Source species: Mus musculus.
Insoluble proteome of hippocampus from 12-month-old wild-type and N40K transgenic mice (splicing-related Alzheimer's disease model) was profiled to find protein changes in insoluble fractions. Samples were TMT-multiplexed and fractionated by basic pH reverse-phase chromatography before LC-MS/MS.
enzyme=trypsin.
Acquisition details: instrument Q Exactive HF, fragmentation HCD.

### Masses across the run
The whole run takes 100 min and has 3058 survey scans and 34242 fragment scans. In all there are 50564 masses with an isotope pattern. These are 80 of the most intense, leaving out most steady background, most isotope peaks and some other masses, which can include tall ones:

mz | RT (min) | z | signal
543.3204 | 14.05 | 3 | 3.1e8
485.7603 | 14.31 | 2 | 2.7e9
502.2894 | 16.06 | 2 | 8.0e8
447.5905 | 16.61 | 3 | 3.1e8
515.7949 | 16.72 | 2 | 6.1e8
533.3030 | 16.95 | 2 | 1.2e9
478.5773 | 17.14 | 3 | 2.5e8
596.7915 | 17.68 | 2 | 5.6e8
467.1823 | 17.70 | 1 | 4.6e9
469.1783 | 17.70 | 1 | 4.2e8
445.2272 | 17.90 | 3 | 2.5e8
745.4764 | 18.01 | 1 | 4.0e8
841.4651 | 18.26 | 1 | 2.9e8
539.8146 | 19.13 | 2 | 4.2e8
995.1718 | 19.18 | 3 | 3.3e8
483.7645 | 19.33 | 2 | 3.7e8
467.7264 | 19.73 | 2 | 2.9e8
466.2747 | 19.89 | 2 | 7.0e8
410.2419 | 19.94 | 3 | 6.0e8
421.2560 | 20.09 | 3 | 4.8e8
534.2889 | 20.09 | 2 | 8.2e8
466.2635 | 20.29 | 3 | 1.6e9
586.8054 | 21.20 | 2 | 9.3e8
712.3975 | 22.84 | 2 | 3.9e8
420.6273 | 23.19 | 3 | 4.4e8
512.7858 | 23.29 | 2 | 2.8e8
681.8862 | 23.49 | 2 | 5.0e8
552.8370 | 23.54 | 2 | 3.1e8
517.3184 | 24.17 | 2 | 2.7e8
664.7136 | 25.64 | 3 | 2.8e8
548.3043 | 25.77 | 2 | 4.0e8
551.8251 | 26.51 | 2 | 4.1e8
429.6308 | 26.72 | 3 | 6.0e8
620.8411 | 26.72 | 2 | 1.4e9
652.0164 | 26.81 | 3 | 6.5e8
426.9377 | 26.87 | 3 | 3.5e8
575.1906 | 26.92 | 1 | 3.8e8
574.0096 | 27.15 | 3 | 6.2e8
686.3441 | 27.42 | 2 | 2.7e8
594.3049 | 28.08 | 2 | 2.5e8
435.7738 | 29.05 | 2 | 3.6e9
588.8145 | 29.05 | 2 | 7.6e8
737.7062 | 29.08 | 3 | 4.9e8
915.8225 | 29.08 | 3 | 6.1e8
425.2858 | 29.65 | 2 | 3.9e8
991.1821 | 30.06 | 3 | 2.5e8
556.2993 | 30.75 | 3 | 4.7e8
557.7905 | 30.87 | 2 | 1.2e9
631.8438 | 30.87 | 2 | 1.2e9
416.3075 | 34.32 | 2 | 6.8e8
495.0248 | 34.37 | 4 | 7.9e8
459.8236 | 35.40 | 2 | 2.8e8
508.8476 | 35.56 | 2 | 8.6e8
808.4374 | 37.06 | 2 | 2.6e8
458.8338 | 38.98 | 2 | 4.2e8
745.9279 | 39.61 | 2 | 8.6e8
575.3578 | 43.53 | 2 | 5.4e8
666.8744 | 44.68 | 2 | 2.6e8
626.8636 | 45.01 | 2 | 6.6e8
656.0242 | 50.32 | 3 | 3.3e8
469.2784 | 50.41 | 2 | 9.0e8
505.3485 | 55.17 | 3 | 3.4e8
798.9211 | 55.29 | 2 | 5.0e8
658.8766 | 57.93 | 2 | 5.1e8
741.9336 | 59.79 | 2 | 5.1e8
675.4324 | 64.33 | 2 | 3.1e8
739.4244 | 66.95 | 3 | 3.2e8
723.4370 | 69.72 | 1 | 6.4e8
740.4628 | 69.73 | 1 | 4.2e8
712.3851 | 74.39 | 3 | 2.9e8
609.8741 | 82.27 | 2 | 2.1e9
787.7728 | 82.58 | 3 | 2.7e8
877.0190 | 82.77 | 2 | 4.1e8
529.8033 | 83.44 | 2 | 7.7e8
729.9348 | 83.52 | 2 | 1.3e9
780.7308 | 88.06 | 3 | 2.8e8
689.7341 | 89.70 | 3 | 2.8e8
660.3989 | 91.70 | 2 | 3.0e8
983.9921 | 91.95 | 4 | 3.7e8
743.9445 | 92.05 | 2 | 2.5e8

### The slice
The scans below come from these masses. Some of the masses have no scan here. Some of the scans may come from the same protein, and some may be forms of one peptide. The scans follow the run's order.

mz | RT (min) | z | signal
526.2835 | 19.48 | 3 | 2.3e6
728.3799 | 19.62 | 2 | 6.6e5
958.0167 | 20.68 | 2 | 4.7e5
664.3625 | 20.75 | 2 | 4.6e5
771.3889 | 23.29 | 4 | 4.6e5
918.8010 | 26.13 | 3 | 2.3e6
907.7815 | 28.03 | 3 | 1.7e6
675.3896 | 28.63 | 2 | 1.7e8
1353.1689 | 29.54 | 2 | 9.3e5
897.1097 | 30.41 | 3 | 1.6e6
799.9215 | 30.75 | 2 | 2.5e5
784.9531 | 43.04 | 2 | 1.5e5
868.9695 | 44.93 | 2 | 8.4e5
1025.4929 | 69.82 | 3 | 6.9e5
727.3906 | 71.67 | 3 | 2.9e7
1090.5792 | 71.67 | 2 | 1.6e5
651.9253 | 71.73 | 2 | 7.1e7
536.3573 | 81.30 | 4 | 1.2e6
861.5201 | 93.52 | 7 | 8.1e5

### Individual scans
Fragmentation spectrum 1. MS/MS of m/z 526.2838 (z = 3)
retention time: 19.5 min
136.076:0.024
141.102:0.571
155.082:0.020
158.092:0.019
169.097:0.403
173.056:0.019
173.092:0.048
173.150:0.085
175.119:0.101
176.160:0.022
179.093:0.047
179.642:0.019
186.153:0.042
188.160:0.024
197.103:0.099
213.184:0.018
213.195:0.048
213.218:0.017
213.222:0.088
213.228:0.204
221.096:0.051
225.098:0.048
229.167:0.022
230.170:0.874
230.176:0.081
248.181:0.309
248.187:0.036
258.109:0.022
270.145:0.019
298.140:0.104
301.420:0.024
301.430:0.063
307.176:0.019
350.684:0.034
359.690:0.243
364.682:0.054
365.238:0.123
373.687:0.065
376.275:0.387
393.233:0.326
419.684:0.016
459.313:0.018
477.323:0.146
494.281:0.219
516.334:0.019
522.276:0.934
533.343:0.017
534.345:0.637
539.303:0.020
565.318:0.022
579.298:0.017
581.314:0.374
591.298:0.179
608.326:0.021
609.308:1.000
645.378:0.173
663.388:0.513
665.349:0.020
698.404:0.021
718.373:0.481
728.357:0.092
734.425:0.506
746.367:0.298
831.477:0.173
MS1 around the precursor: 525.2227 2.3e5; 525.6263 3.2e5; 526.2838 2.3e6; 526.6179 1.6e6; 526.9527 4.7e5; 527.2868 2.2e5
Peptide call: (+229.16)-YESHPAEGTK(+229.16)
Match probability: 0.99
Marked peaks:
- 136.076: imm Y
- 141.102: int(PA-CO)
- 169.097: int(PA)
- 197.103: int(SH-CO)
- 225.098: int(SH)
- 230.170: whole tag
- 258.109: int(AEG)
- 298.140: int(PAE)
- 364.682: b4-H2O²⁺
- 365.238: a1
- 373.687: b4²⁺
- 376.275: y1
- 393.233: b1
- 459.313: y2-H2O
- 477.323: y2
- 494.281: a2
- 516.334: y3-H2O
- 522.276: b2
- 534.345: y3
- 581.314: a3
- 591.298: b3-H2O
- 609.308: b3
- 645.378: y4-H2O
- 663.388: y4
- 718.373: a4
- 728.357: b4-H2O
- 734.425: y5
- 746.367: b4
- 831.477: y6

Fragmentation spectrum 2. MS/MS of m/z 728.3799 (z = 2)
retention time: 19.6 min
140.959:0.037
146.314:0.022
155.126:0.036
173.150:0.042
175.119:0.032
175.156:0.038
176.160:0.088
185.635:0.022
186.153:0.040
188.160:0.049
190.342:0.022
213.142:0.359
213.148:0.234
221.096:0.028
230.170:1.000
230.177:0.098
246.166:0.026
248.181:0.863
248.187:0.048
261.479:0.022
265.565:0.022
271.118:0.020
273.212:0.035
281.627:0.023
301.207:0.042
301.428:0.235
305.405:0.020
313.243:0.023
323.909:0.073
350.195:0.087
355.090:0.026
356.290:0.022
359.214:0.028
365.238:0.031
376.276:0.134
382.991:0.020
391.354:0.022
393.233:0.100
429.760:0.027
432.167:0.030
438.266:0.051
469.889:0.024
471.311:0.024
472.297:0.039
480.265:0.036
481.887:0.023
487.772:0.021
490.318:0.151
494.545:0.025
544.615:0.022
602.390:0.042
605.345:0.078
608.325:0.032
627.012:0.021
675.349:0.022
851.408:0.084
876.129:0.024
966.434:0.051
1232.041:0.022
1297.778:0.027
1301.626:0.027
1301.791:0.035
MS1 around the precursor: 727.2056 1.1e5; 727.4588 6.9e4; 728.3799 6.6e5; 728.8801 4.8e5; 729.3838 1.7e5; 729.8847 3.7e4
Peptide call: (+229.16)-YSQQDDNK(+229.16)
Match probability: 0.90
Marked peaks:
- 230.170: whole tag
- 365.238: a1
- 376.276: y1
- 393.233: b1
- 480.265: b2
- 490.318: y2
- 605.345: y3
- 608.325: b3
- 851.408: b5
- 966.434: b6

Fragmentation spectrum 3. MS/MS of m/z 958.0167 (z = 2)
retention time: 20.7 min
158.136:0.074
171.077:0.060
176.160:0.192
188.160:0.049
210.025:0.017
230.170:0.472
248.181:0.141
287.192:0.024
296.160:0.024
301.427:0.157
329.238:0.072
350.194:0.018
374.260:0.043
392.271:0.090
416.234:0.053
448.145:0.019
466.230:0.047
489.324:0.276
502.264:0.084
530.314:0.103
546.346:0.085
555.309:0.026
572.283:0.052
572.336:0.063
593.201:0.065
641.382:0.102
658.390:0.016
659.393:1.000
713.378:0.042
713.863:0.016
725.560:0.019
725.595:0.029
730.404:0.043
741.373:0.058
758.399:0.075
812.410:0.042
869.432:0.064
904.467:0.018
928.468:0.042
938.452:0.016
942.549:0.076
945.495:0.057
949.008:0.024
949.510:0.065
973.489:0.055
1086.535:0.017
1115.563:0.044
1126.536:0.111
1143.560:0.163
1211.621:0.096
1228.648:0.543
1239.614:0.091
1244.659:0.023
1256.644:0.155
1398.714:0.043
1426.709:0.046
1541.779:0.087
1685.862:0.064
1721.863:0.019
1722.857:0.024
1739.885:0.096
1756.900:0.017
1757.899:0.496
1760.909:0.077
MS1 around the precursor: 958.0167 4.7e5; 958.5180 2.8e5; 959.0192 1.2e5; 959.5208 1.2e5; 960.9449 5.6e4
Peptide call: (+229.16)-GERGEAGSP(+15.99)GIP(+15.99)GP(+15.99)K(+229.16)
Match probability: 0.90
Marked peaks:
- 171.077: int(P(+15.99)G)
- 230.170: whole tag
- 287.192: b1
- 416.234: b2
- 489.324: y2
- 546.346: y3
- 555.309: b3-NH3
- 572.283: b10²⁺
- 572.336: b3
- 641.382: y4-H2O
- 659.393: y4
- 713.863: b13²⁺
- 730.404: a5
- 741.373: b5-NH3
- 758.399: b5
- 812.410: b6-NH3
- 869.432: b7-NH3
- 942.549: y7
- 945.495: a8
- 949.008: precursor-H2O²⁺
- 949.510: precursor-NH3²⁺
- 973.489: b8
- 1086.535: b9
- 1115.563: a10
- 1126.536: b10-NH3
- 1143.560: b10
- 1228.648: a11
- 1239.614: b11-NH3
- 1256.644: b11
- 1398.714: a13
- 1426.709: b13

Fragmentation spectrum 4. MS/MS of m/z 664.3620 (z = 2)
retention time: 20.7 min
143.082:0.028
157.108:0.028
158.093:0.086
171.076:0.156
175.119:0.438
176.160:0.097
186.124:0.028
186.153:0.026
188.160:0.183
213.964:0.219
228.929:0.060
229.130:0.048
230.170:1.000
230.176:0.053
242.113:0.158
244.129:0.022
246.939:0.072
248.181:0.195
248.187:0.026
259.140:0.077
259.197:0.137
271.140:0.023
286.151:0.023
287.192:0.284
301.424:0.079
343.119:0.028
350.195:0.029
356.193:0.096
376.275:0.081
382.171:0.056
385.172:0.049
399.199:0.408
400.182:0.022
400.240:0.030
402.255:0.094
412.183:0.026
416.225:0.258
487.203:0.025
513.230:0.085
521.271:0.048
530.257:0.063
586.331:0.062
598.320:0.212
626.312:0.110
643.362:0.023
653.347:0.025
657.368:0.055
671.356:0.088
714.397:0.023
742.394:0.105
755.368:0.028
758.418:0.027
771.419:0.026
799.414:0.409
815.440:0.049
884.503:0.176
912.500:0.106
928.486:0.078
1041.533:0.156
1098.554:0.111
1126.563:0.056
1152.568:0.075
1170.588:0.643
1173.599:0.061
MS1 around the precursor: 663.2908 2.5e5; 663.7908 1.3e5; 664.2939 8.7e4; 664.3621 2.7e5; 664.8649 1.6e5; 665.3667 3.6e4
Peptide call: (+229.16)-GP(+15.99)P(+15.99)GTAGIP(+15.99)GAR
Match probability: 0.75
Alternative assignments: none of these (0.25)
Marked peaks:
- 157.108: y1-H2O
- 158.093: y1-NH3
- 175.119: y1
- 229.130: y2-NH3
- 230.170: whole tag
- 242.113: int(P(+15.99)GA)
- 259.197: a1
- 286.151: y3-NH3
- 287.192: b1
- 385.172: int(P(+15.99)P(+15.99)GT)
- 399.199: y4-NH3
- 400.182: int(P(+15.99)GTAG)
- 400.240: b2
- 416.225: y4
- 513.230: int(P(+15.99)P(+15.99)GTAG)
- 521.271: y11²⁺
- 586.331: y6
- 643.362: a5
- 653.347: b5-H2O
- 657.368: y7
- 671.356: b5
- 714.397: a6
- 742.394: b6
- 758.418: y8
- 771.419: a7
- 799.414: b7
- 815.440: y9
- 884.503: a8
- 912.500: b8
- 928.486: y10
- 1041.533: y11

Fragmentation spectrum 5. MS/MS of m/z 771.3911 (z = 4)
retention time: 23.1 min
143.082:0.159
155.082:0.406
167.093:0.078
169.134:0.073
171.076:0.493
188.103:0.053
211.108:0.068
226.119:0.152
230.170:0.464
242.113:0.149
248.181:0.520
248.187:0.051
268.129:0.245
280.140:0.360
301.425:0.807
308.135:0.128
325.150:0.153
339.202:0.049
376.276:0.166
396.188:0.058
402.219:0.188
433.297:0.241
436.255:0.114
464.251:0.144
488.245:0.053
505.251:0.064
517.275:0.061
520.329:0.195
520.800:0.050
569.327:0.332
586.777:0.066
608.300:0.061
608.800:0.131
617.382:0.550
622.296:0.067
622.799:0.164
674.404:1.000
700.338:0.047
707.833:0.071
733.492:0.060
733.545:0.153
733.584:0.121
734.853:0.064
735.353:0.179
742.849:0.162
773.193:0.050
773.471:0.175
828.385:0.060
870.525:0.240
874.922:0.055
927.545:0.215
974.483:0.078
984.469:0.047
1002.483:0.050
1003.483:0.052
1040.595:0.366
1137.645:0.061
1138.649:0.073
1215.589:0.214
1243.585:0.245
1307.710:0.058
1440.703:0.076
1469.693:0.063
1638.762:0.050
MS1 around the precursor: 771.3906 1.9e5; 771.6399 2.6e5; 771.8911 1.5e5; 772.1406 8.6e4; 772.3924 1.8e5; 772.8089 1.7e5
Peptide call: (+229.16)-GDRGENGSP(+15.99)GAP(+15.99)GAPGHP(+15.99)GPP(+15.99)GPVGPSGK(+229.16)
Match probability: 0.45
Alternative assignments: (+229.16)-GDRGENGSP(+15.99)GAPGAP(+15.99)GHP(+15.99)GPP(+15.99)GPVGPSGK(+229.16) (0.25); none of these (0.30)
Same sequence; the site is what is uncertain.
Marked peaks for the first candidate:
- 143.082: int(P(+15.99)G-CO)
- 155.082: int(PG)
- 171.076: int(P(+15.99)G)
- 211.108: int(PP(+15.99))
- 226.119: int(GAP)
- 230.170: whole tag
- 242.113: int(P(+15.99)GA)
- 268.129: int(P(+15.99)GP)
- 308.135: int(GHP(+15.99))
- 325.150: int(GPP(+15.99)G)
- 376.276: y1
- 396.188: int(P(+15.99)GAPG)
- 402.219: b2
- 433.297: y2
- 464.251: int(PP(+15.99)GPV)
- 520.329: y3
- 520.800: y9²⁺
- 569.327: y10²⁺
- 586.777: b10²⁺
- 617.382: y4
- 622.296: b11²⁺
- 674.404: y5
- 742.849: b14²⁺
- 773.471: y6
- 870.525: y7
- 927.545: y8
- 974.483: a8
- 984.469: b8-H2O
- 1002.483: b8
- 1003.483: b8 isotope
- 1040.595: y9
- 1137.645: y10
- 1138.649: y10 isotope
- 1215.589: a11
- 1243.585: b11
- 1307.710: y12
- 1638.762: b16

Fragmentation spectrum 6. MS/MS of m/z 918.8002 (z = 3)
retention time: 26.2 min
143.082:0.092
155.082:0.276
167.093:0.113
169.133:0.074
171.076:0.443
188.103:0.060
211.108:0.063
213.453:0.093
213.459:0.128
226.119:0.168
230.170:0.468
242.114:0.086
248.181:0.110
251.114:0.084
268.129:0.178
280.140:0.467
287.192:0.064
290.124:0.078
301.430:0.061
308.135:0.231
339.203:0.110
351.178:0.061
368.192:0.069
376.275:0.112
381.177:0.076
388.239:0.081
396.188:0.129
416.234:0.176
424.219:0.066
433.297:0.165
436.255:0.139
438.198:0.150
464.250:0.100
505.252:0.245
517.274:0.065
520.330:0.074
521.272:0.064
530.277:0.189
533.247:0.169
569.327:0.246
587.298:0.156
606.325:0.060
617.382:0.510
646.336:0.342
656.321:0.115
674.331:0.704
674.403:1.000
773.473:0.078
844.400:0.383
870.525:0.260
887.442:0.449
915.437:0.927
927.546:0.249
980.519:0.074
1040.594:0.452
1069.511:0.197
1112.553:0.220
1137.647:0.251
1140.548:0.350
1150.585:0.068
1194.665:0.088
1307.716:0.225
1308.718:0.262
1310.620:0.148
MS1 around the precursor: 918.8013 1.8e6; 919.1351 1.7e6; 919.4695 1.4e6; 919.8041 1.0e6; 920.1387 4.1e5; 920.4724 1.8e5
Peptide call: (+229.16)-GENGSP(+15.99)GAPGAP(+15.99)GHP(+15.99)GPP(+15.99)GPVGPSGK(+229.16)
Match probability: 0.70
Alternative assignments: none of these (0.30)
Marked peaks:
- 143.082: int(P(+15.99)G-CO)
- 155.082: int(PG)
- 171.076: int(P(+15.99)G)
- 211.108: int(PP(+15.99))
- 226.119: int(GAP)
- 230.170: whole tag
- 242.114: int(P(+15.99)GA)
- 251.114: int(HP(+15.99))
- 268.129: int(P(+15.99)GP)
- 287.192: b1
- 308.135: int(P(+15.99)GH)
- 376.275: y1
- 381.177: int(P(+15.99)GPP(+15.99))
- 388.239: a2
- 396.188: int(P(+15.99)GAPG)
- 416.234: b2
- 424.219: int(P(+15.99)GPVG)
- 433.297: y2
- 438.198: int(P(+15.99)GPP(+15.99)G)
- 464.250: int(PP(+15.99)GPV)
- 520.330: y3
- 521.272: int(PP(+15.99)GPVG)
- 530.277: b3
- 533.247: int(PGAP(+15.99)GH)
- 569.327: y10²⁺
- 587.298: b4
- 617.382: y4
- 646.336: a5
- 656.321: b5-H2O
- 674.331: b5
- 674.403: y5
- 773.473: y6
- 844.400: b7
- 870.525: y7
- 887.442: a8
- 915.437: b8
- 927.546: y8
- 1040.594: y9
- 1069.511: b10
- 1112.553: a11
- 1137.647: y10
- 1140.548: b11
- 1194.665: y11
- 1307.716: y12
- 1308.718: y12 isotope
- 1310.620: b13

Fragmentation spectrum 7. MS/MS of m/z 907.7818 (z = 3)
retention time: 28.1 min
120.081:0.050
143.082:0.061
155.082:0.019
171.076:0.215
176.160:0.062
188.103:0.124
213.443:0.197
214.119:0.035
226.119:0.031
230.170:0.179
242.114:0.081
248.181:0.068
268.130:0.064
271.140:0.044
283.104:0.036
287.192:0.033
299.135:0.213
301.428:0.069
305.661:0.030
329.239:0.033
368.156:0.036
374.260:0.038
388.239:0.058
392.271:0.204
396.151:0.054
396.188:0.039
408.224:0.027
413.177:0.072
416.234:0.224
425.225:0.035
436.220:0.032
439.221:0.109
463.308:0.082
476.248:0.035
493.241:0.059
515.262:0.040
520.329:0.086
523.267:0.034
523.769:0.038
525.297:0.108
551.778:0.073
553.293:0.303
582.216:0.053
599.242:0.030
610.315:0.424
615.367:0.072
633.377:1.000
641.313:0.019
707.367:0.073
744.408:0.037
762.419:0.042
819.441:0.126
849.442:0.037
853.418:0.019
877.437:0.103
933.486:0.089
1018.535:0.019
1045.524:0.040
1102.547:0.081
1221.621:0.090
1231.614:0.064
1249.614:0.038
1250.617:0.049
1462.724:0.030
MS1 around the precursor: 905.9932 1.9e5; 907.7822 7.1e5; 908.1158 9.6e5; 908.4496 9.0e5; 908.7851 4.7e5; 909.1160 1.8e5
Peptide call: no confident match

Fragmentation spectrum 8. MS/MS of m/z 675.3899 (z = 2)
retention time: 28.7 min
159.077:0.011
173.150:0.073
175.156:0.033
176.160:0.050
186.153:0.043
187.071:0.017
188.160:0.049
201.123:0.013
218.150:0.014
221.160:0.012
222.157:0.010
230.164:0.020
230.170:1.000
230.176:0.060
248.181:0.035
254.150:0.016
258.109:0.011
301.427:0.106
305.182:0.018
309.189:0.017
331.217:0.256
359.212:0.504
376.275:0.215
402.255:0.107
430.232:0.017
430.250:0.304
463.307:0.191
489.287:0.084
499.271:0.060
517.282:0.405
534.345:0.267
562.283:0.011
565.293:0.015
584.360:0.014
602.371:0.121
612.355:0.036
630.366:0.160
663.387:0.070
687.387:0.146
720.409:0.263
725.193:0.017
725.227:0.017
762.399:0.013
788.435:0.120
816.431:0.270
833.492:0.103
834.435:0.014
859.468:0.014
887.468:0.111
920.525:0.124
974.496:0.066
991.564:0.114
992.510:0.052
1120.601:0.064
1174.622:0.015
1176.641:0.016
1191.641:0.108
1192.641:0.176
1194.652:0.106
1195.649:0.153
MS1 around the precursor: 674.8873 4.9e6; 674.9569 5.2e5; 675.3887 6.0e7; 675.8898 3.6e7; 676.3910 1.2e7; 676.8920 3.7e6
Peptide call: (+229.16)-EASLGEASK(+229.16)
Match probability: 0.99
Marked peaks:
- 159.077: int(AS)
- 187.071: int(GE)
- 201.123: int(SL)
- 230.170: whole tag
- 258.109: int(GEA)
- 331.217: a1
- 359.212: b1
- 376.275: y1
- 402.255: a2
- 430.250: b2
- 463.307: y2
- 489.287: a3
- 499.271: b3-H2O
- 517.282: b3
- 534.345: y3
- 602.371: a4
- 612.355: b4-H2O
- 630.366: b4
- 663.387: y4
- 687.387: b5
- 720.409: y5
- 788.435: a6
- 816.431: b6
- 833.492: y6
- 859.468: a7
- 887.468: b7
- 920.525: y7
- 974.496: b8
- 991.564: y8

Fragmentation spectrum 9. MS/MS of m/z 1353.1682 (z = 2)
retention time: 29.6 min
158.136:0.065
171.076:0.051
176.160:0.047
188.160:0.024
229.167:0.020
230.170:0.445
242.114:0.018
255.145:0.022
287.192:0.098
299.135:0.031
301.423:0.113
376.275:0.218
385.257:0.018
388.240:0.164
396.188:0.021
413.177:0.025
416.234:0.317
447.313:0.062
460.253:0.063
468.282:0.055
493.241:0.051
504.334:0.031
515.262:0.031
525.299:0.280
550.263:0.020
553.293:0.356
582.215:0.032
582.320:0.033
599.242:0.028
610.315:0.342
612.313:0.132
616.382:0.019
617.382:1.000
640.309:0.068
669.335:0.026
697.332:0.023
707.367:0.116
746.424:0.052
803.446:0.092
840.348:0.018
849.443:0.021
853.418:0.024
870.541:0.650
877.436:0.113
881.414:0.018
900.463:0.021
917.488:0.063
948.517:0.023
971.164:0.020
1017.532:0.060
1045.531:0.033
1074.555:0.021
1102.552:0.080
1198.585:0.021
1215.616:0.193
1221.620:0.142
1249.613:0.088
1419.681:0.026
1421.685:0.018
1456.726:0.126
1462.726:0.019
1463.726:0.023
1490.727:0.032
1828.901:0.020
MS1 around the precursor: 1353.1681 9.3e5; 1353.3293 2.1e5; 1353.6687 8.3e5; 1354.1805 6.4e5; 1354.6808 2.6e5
Peptide call: (+229.16)-GEHGPP(+15.99)GPAGFP(+15.99)GAP(+15.99)GQNGEP(+15.99)GAK(+229.16)
Match probability: 0.75
Alternative assignments: none of these (0.25)
Marked peaks:
- 171.076: int(P(+15.99)G)
- 230.170: whole tag
- 242.114: int(P(+15.99)GA)
- 287.192: b1
- 299.135: int(P(+15.99)GQ)
- 376.275: y1
- 388.240: a2
- 396.188: int(P(+15.99)GPAG)
- 413.177: int(P(+15.99)GQN)
- 416.234: b2
- 447.313: y2
- 493.241: int(PP(+15.99)GPAG)
- 504.334: y3
- 525.299: a3
- 553.293: b3
- 582.320: a4
- 599.242: int(P(+15.99)GQNGE)
- 610.315: b4
- 617.382: y4
- 707.367: b5
- 746.424: y5
- 803.446: y6
- 849.443: a7
- 877.436: b7
- 900.463: y7-NH3
- 917.488: y7
- 1017.532: a9
- 1045.531: b9
- 1074.555: a10
- 1102.552: b10
- 1198.585: y10-NH3
- 1215.616: y10
- 1221.620: a11
- 1249.613: b11
- 1419.681: b13
- 1456.726: y13
- 1462.726: a14
- 1463.726: a14 isotope
- 1490.727: b14
- 1828.901: y17

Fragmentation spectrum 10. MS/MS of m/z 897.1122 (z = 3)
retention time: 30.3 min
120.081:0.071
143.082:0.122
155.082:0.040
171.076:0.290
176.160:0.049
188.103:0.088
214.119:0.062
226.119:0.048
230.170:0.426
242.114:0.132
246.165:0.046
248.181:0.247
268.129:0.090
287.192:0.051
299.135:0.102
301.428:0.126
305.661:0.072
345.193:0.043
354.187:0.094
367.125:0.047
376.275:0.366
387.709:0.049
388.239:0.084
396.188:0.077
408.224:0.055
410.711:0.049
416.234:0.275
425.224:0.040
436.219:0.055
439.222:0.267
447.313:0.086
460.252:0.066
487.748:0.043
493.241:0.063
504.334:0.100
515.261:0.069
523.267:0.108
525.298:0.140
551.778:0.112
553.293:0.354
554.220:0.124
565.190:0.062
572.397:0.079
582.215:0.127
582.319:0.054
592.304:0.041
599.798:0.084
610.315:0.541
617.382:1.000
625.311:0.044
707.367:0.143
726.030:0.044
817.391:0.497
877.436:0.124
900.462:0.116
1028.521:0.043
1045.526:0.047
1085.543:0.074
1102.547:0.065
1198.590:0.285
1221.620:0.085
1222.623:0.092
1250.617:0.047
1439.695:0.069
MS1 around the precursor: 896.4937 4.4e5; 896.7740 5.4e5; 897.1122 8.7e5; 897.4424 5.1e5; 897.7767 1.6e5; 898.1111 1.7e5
Peptide call: (+229.16)-GEHGPP(+15.99)GPAGFPGAP(+15.99)GQNGEP(+15.99)GAK(+229.16)
Match probability: 0.25
Alternative assignments: (+229.16)-GEHGPP(+15.99)GPAGFP(+15.99)GAPGQNGEP(+15.99)GAK(+229.16) (0.10); none of these (0.65)
Same sequence; the site is what is uncertain.
Marked peaks for the first candidate:
- 120.081: imm F
- 143.082: int(P(+15.99)G-CO)
- 155.082: int(GP)
- 171.076: int(P(+15.99)G)
- 226.119: int(GPA)
- 230.170: whole tag
- 242.114: int(GAP(+15.99))
- 268.129: int(GPP(+15.99))
- 287.192: b1
- 299.135: int(P(+15.99)GQ)
- 305.661: b4²⁺
- 354.187: b5²⁺
- 376.275: y1
- 388.239: a2
- 396.188: int(P(+15.99)GPAG)
- 410.711: b6²⁺
- 416.234: b2
- 436.219: int(PP(+15.99)GPA)
- 439.222: b7²⁺
- 447.313: y2
- 487.748: b8²⁺
- 493.241: int(PP(+15.99)GPAG)
- 504.334: y3
- 523.267: b9²⁺
- 525.298: a3
- 551.778: b10²⁺
- 553.293: b3
- 582.319: a4
- 592.304: b4-H2O
- 599.798: y10-NH3²⁺
- 610.315: b4
- 617.382: y4
- 625.311: b11²⁺
- 707.367: b5
- 877.436: b7
- 900.462: y7-NH3
- 1028.521: y8-NH3
- 1045.526: b9
- 1085.543: y9-NH3
- 1102.547: b10
- 1198.590: y10-NH3

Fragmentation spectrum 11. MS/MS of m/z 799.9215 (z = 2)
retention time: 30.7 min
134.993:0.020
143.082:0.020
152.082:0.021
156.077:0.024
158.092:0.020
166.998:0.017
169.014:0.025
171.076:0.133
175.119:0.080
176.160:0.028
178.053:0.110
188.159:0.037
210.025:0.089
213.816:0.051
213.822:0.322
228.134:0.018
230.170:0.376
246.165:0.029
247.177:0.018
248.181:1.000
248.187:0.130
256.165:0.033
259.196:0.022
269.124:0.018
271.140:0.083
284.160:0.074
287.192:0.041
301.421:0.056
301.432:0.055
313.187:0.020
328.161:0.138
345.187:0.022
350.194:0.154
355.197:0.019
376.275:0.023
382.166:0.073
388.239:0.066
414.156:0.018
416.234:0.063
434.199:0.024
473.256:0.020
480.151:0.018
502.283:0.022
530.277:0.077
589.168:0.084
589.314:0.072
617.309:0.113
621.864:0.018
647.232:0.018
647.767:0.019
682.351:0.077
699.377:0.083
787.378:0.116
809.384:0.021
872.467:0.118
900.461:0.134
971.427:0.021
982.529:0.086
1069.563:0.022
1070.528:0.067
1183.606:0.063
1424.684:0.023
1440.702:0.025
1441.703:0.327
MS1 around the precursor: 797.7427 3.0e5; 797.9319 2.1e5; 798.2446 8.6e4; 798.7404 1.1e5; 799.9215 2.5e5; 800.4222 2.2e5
Peptide call: (+229.16)-GEGGSP(+15.99)GLP(+15.99)GIAGP(+15.99)R
Match probability: 0.75
Alternative assignments: none of these (0.25)
Marked peaks:
- 158.092: y1-NH3
- 175.119: y1
- 230.170: whole tag
- 259.196: a1
- 271.140: y2-NH3
- 284.160: int(P(+15.99)GL)
- 287.192: b1
- 328.161: y3-NH3
- 345.187: y3
- 350.194: y7²⁺
- 355.197: int(P(+15.99)GIA)
- 388.239: a2
- 416.234: b2
- 473.256: b3
- 502.283: a4
- 530.277: b4
- 589.314: a5
- 617.309: b5
- 682.351: y7-NH3
- 699.377: y7
- 787.378: b7
- 872.467: a8
- 900.461: b8
- 982.529: y10
- 1069.563: y11
- 1070.528: b10
- 1183.606: b11

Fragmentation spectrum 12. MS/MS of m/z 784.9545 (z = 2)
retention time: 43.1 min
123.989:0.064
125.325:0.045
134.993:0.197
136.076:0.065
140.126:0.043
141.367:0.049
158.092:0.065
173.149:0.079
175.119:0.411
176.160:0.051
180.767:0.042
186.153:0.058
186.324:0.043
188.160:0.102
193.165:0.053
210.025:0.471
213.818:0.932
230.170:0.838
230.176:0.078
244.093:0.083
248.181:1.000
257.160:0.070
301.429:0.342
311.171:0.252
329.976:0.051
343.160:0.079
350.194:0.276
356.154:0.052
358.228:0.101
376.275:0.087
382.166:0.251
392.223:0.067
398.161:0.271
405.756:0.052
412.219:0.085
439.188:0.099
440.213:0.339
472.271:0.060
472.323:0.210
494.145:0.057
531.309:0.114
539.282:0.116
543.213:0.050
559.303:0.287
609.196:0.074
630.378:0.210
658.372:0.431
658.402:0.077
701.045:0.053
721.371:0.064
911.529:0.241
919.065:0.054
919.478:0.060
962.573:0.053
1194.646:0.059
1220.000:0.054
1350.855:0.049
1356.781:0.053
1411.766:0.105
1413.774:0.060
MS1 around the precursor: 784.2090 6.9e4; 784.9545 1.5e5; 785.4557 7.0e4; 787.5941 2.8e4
Peptide call: (+229.16)-QNSVPVNEVVVR
Match probability: 0.80
Alternative assignments: none of these (0.20)
Marked peaks:
- 158.092: y1-NH3
- 175.119: y1
- 230.170: whole tag
- 257.160: y2-NH3
- 311.171: int(PVN)
- 343.160: int(VNE)
- 358.228: b1
- 440.213: int(PVNE)
- 472.271: b2
- 472.323: y4
- 531.309: a3
- 539.282: int(PVNEV)
- 559.303: b3
- 630.378: a4
- 658.372: b4
- 911.529: y8
- 1194.646: y11-NH3

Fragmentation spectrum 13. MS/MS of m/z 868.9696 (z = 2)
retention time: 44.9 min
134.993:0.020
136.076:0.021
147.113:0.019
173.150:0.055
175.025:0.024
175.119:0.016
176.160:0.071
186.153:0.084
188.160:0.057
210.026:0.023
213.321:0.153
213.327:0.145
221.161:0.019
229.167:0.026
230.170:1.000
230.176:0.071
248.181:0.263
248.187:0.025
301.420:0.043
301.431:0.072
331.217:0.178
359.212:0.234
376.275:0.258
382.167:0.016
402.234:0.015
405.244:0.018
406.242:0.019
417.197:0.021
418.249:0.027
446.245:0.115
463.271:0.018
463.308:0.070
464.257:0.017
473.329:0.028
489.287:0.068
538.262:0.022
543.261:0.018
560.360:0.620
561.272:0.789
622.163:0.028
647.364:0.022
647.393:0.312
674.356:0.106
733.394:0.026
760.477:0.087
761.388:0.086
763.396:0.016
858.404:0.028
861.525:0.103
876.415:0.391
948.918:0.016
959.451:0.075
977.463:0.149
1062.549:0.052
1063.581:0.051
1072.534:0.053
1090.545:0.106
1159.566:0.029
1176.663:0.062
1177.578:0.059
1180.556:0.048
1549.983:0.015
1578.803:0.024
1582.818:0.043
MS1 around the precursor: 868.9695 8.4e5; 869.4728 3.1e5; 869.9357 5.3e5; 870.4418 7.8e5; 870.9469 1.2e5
Peptide call: (+229.16)-ESDLSDTLSPSK(+229.16)
Match probability: 0.99
Marked peaks:
- 230.170: whole tag
- 331.217: a1
- 359.212: b1
- 376.275: y1
- 417.197: int(LSDT)
- 418.249: a2
- 446.245: b2
- 463.308: y2
- 543.261: b3-H2O
- 560.360: y3
- 561.272: b3
- 647.393: y4
- 674.356: b4
- 733.394: a5
- 760.477: y5
- 761.388: b5
- 858.404: b6-H2O
- 861.525: y6
- 876.415: b6
- 959.451: b7-H2O
- 977.463: b7
- 1062.549: a8
- 1063.581: y8
- 1072.534: b8-H2O
- 1090.545: b8
- 1159.566: b9-H2O
- 1176.663: y9
- 1177.578: b9

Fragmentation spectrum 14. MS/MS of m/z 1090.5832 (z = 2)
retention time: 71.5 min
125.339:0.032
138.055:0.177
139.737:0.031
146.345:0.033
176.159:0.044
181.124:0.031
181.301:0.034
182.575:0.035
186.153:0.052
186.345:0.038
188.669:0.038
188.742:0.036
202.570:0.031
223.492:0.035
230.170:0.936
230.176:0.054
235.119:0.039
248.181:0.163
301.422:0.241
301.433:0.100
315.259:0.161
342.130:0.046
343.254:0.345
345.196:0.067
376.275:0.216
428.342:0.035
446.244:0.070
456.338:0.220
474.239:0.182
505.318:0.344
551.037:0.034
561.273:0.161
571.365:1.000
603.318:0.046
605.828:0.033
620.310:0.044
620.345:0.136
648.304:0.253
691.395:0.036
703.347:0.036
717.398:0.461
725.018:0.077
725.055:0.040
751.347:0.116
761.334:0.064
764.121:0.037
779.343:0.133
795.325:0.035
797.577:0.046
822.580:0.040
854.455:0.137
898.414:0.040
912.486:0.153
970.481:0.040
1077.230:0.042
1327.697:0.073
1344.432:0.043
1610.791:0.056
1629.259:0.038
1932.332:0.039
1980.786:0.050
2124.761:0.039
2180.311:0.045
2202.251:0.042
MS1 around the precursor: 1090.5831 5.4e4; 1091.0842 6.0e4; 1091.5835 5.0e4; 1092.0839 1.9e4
Peptide call: (+229.16)-LLDPEDISVDHPDEK(+229.16)
Match probability: 0.99
Marked peaks:
- 230.170: whole tag
- 235.119: int(HP)
- 315.259: a1
- 342.130: int(DPE)
- 343.254: b1
- 376.275: y1
- 428.342: a2
- 456.338: b2
- 505.318: y2
- 571.365: b3
- 603.318: y3-NH3
- 620.345: y3
- 717.398: y4
- 854.455: y5
- 912.486: b6

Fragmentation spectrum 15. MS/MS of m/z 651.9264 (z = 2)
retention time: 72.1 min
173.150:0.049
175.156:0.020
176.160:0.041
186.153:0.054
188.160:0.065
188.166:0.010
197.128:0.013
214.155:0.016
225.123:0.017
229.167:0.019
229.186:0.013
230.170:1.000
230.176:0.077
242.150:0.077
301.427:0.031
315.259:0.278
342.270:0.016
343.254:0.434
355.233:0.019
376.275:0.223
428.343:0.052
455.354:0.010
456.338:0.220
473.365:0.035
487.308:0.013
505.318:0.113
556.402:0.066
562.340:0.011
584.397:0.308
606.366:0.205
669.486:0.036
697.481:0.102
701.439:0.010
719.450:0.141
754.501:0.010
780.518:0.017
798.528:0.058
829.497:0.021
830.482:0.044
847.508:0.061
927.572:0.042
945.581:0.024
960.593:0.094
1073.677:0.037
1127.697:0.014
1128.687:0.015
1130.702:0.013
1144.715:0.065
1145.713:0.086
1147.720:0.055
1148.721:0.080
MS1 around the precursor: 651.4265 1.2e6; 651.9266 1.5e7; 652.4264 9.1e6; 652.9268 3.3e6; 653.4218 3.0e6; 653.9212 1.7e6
Peptide call: (+229.16)-LLQLTEK(+229.16)
Match probability: 0.99
Marked peaks:
- 214.155: int(LQ-CO)
- 230.170: whole tag
- 242.150: int(LQ)
- 315.259: a1
- 343.254: b1
- 355.233: int(LQL)
- 376.275: y1
- 428.343: a2
- 456.338: b2
- 487.308: y2-H2O
- 505.318: y2
- 556.402: a3
- 584.397: b3
- 606.366: y3
- 669.486: a4
- 697.481: b4
- 701.439: y4-H2O
- 719.450: y4
- 780.518: b5-H2O
- 798.528: b5
- 829.497: y5-H2O
- 830.482: y5-NH3
- 847.508: y5
- 927.572: b6
- 960.593: y6

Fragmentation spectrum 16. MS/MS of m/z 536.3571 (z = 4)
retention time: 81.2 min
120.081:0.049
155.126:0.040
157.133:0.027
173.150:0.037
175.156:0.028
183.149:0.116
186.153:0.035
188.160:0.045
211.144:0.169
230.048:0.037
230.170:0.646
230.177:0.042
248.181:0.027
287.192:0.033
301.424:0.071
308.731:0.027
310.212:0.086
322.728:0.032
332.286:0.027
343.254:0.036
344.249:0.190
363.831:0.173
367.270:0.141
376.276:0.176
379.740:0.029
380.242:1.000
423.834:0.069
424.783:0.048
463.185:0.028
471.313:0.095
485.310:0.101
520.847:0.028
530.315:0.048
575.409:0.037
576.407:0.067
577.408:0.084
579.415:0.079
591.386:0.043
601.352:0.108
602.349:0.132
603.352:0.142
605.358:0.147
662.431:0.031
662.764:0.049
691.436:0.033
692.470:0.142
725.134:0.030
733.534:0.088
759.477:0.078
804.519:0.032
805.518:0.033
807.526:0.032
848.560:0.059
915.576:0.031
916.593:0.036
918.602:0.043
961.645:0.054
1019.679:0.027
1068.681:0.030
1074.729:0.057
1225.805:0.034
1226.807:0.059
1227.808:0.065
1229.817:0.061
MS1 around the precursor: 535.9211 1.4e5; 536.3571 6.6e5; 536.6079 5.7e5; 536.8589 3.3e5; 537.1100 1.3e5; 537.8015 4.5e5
Peptide call: (+229.16)-GK(+229.16)DPLVLLDK(+229.16)K(+229.16)
Match probability: 0.99
Marked peaks:
- 230.170: whole tag
- 287.192: b1
- 310.212: int(PLV)
- 322.728: b2²⁺
- 367.270: y2²⁺
- 376.276: y1
- 380.242: b3²⁺
- 424.783: y3²⁺
- 485.310: b5²⁺
- 591.386: b7²⁺
- 692.470: y8²⁺
- 733.534: y2
- 759.477: b3
- 848.560: y3
- 961.645: y4
- 1068.681: b6
- 1074.729: y5

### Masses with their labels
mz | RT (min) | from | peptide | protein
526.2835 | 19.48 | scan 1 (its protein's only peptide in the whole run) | (+229.16)-YESHPAEGTK(+229.16) | Ylpm1 (rests on one peptide)
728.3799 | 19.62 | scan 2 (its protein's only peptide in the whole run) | (+229.16)-YSQQDDNK(+229.16) | Ccdc39 (rests on one peptide)
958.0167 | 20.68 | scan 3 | (+229.16)-GERGEAGSP(+15.99)GIP(+15.99)GP(+15.99)K(+229.16) | Col3a1
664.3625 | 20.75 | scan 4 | (+229.16)-GP(+15.99)P(+15.99)GTAGIP(+15.99)GAR (uncertain) | Col3a1, if the peptide is right
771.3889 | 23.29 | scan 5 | (+229.16)-GDRGENGSP(+15.99)GAP(+15.99)GAPGHP(+15.99)GPP(+15.99)GPVGPSGK(+229.16) (only a guess) | Col3a1, if the peptide is right
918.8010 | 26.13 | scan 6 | (+229.16)-GENGSP(+15.99)GAPGAP(+15.99)GHP(+15.99)GPP(+15.99)GPVGPSGK(+229.16) (uncertain) | Col3a1, if the peptide is right
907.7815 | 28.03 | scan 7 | unknown | -
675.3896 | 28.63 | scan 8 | (+229.16)-EASLGEASK(+229.16) | Sptbn1
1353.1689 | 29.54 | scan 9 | (+229.16)-GEHGPP(+15.99)GPAGFP(+15.99)GAP(+15.99)GQNGEP(+15.99)GAK(+229.16) (uncertain) | Col3a1, if the peptide is right
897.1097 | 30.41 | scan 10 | (+229.16)-GEHGPP(+15.99)GPAGFPGAP(+15.99)GQNGEP(+15.99)GAK(+229.16) (only a guess) | Col3a1, if the peptide is right
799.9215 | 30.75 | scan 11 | (+229.16)-GEGGSP(+15.99)GLP(+15.99)GIAGP(+15.99)R (uncertain) | Col3a1, if the peptide is right
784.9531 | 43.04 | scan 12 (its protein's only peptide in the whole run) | (+229.16)-QNSVPVNEVVVR (uncertain) | Ptcd1, if the peptide is right (rests on one peptide)
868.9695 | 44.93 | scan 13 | (+229.16)-ESDLSDTLSPSK(+229.16) | Slmap
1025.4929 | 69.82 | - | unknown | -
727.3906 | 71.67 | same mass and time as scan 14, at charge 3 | (+229.16)-LLDPEDISVDHPDEK(+229.16) | Sptbn1
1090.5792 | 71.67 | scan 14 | (+229.16)-LLDPEDISVDHPDEK(+229.16) | Sptbn1
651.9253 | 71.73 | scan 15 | (+229.16)-LLQLTEK(+229.16) | Sptbn1
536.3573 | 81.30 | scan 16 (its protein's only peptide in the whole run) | (+229.16)-GK(+229.16)DPLVLLDK(+229.16)K(+229.16) | Rtn3 (rests on one peptide)
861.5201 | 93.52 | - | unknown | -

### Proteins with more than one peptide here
- Scans 8, 14 and 15: 3 peptides of Spectrin beta chain, non-erythrocytic 1 (Sptbn1, Q62261). These scans cover residues 250-264, 1055-1063 and 1992-1998 of its 2363 residues.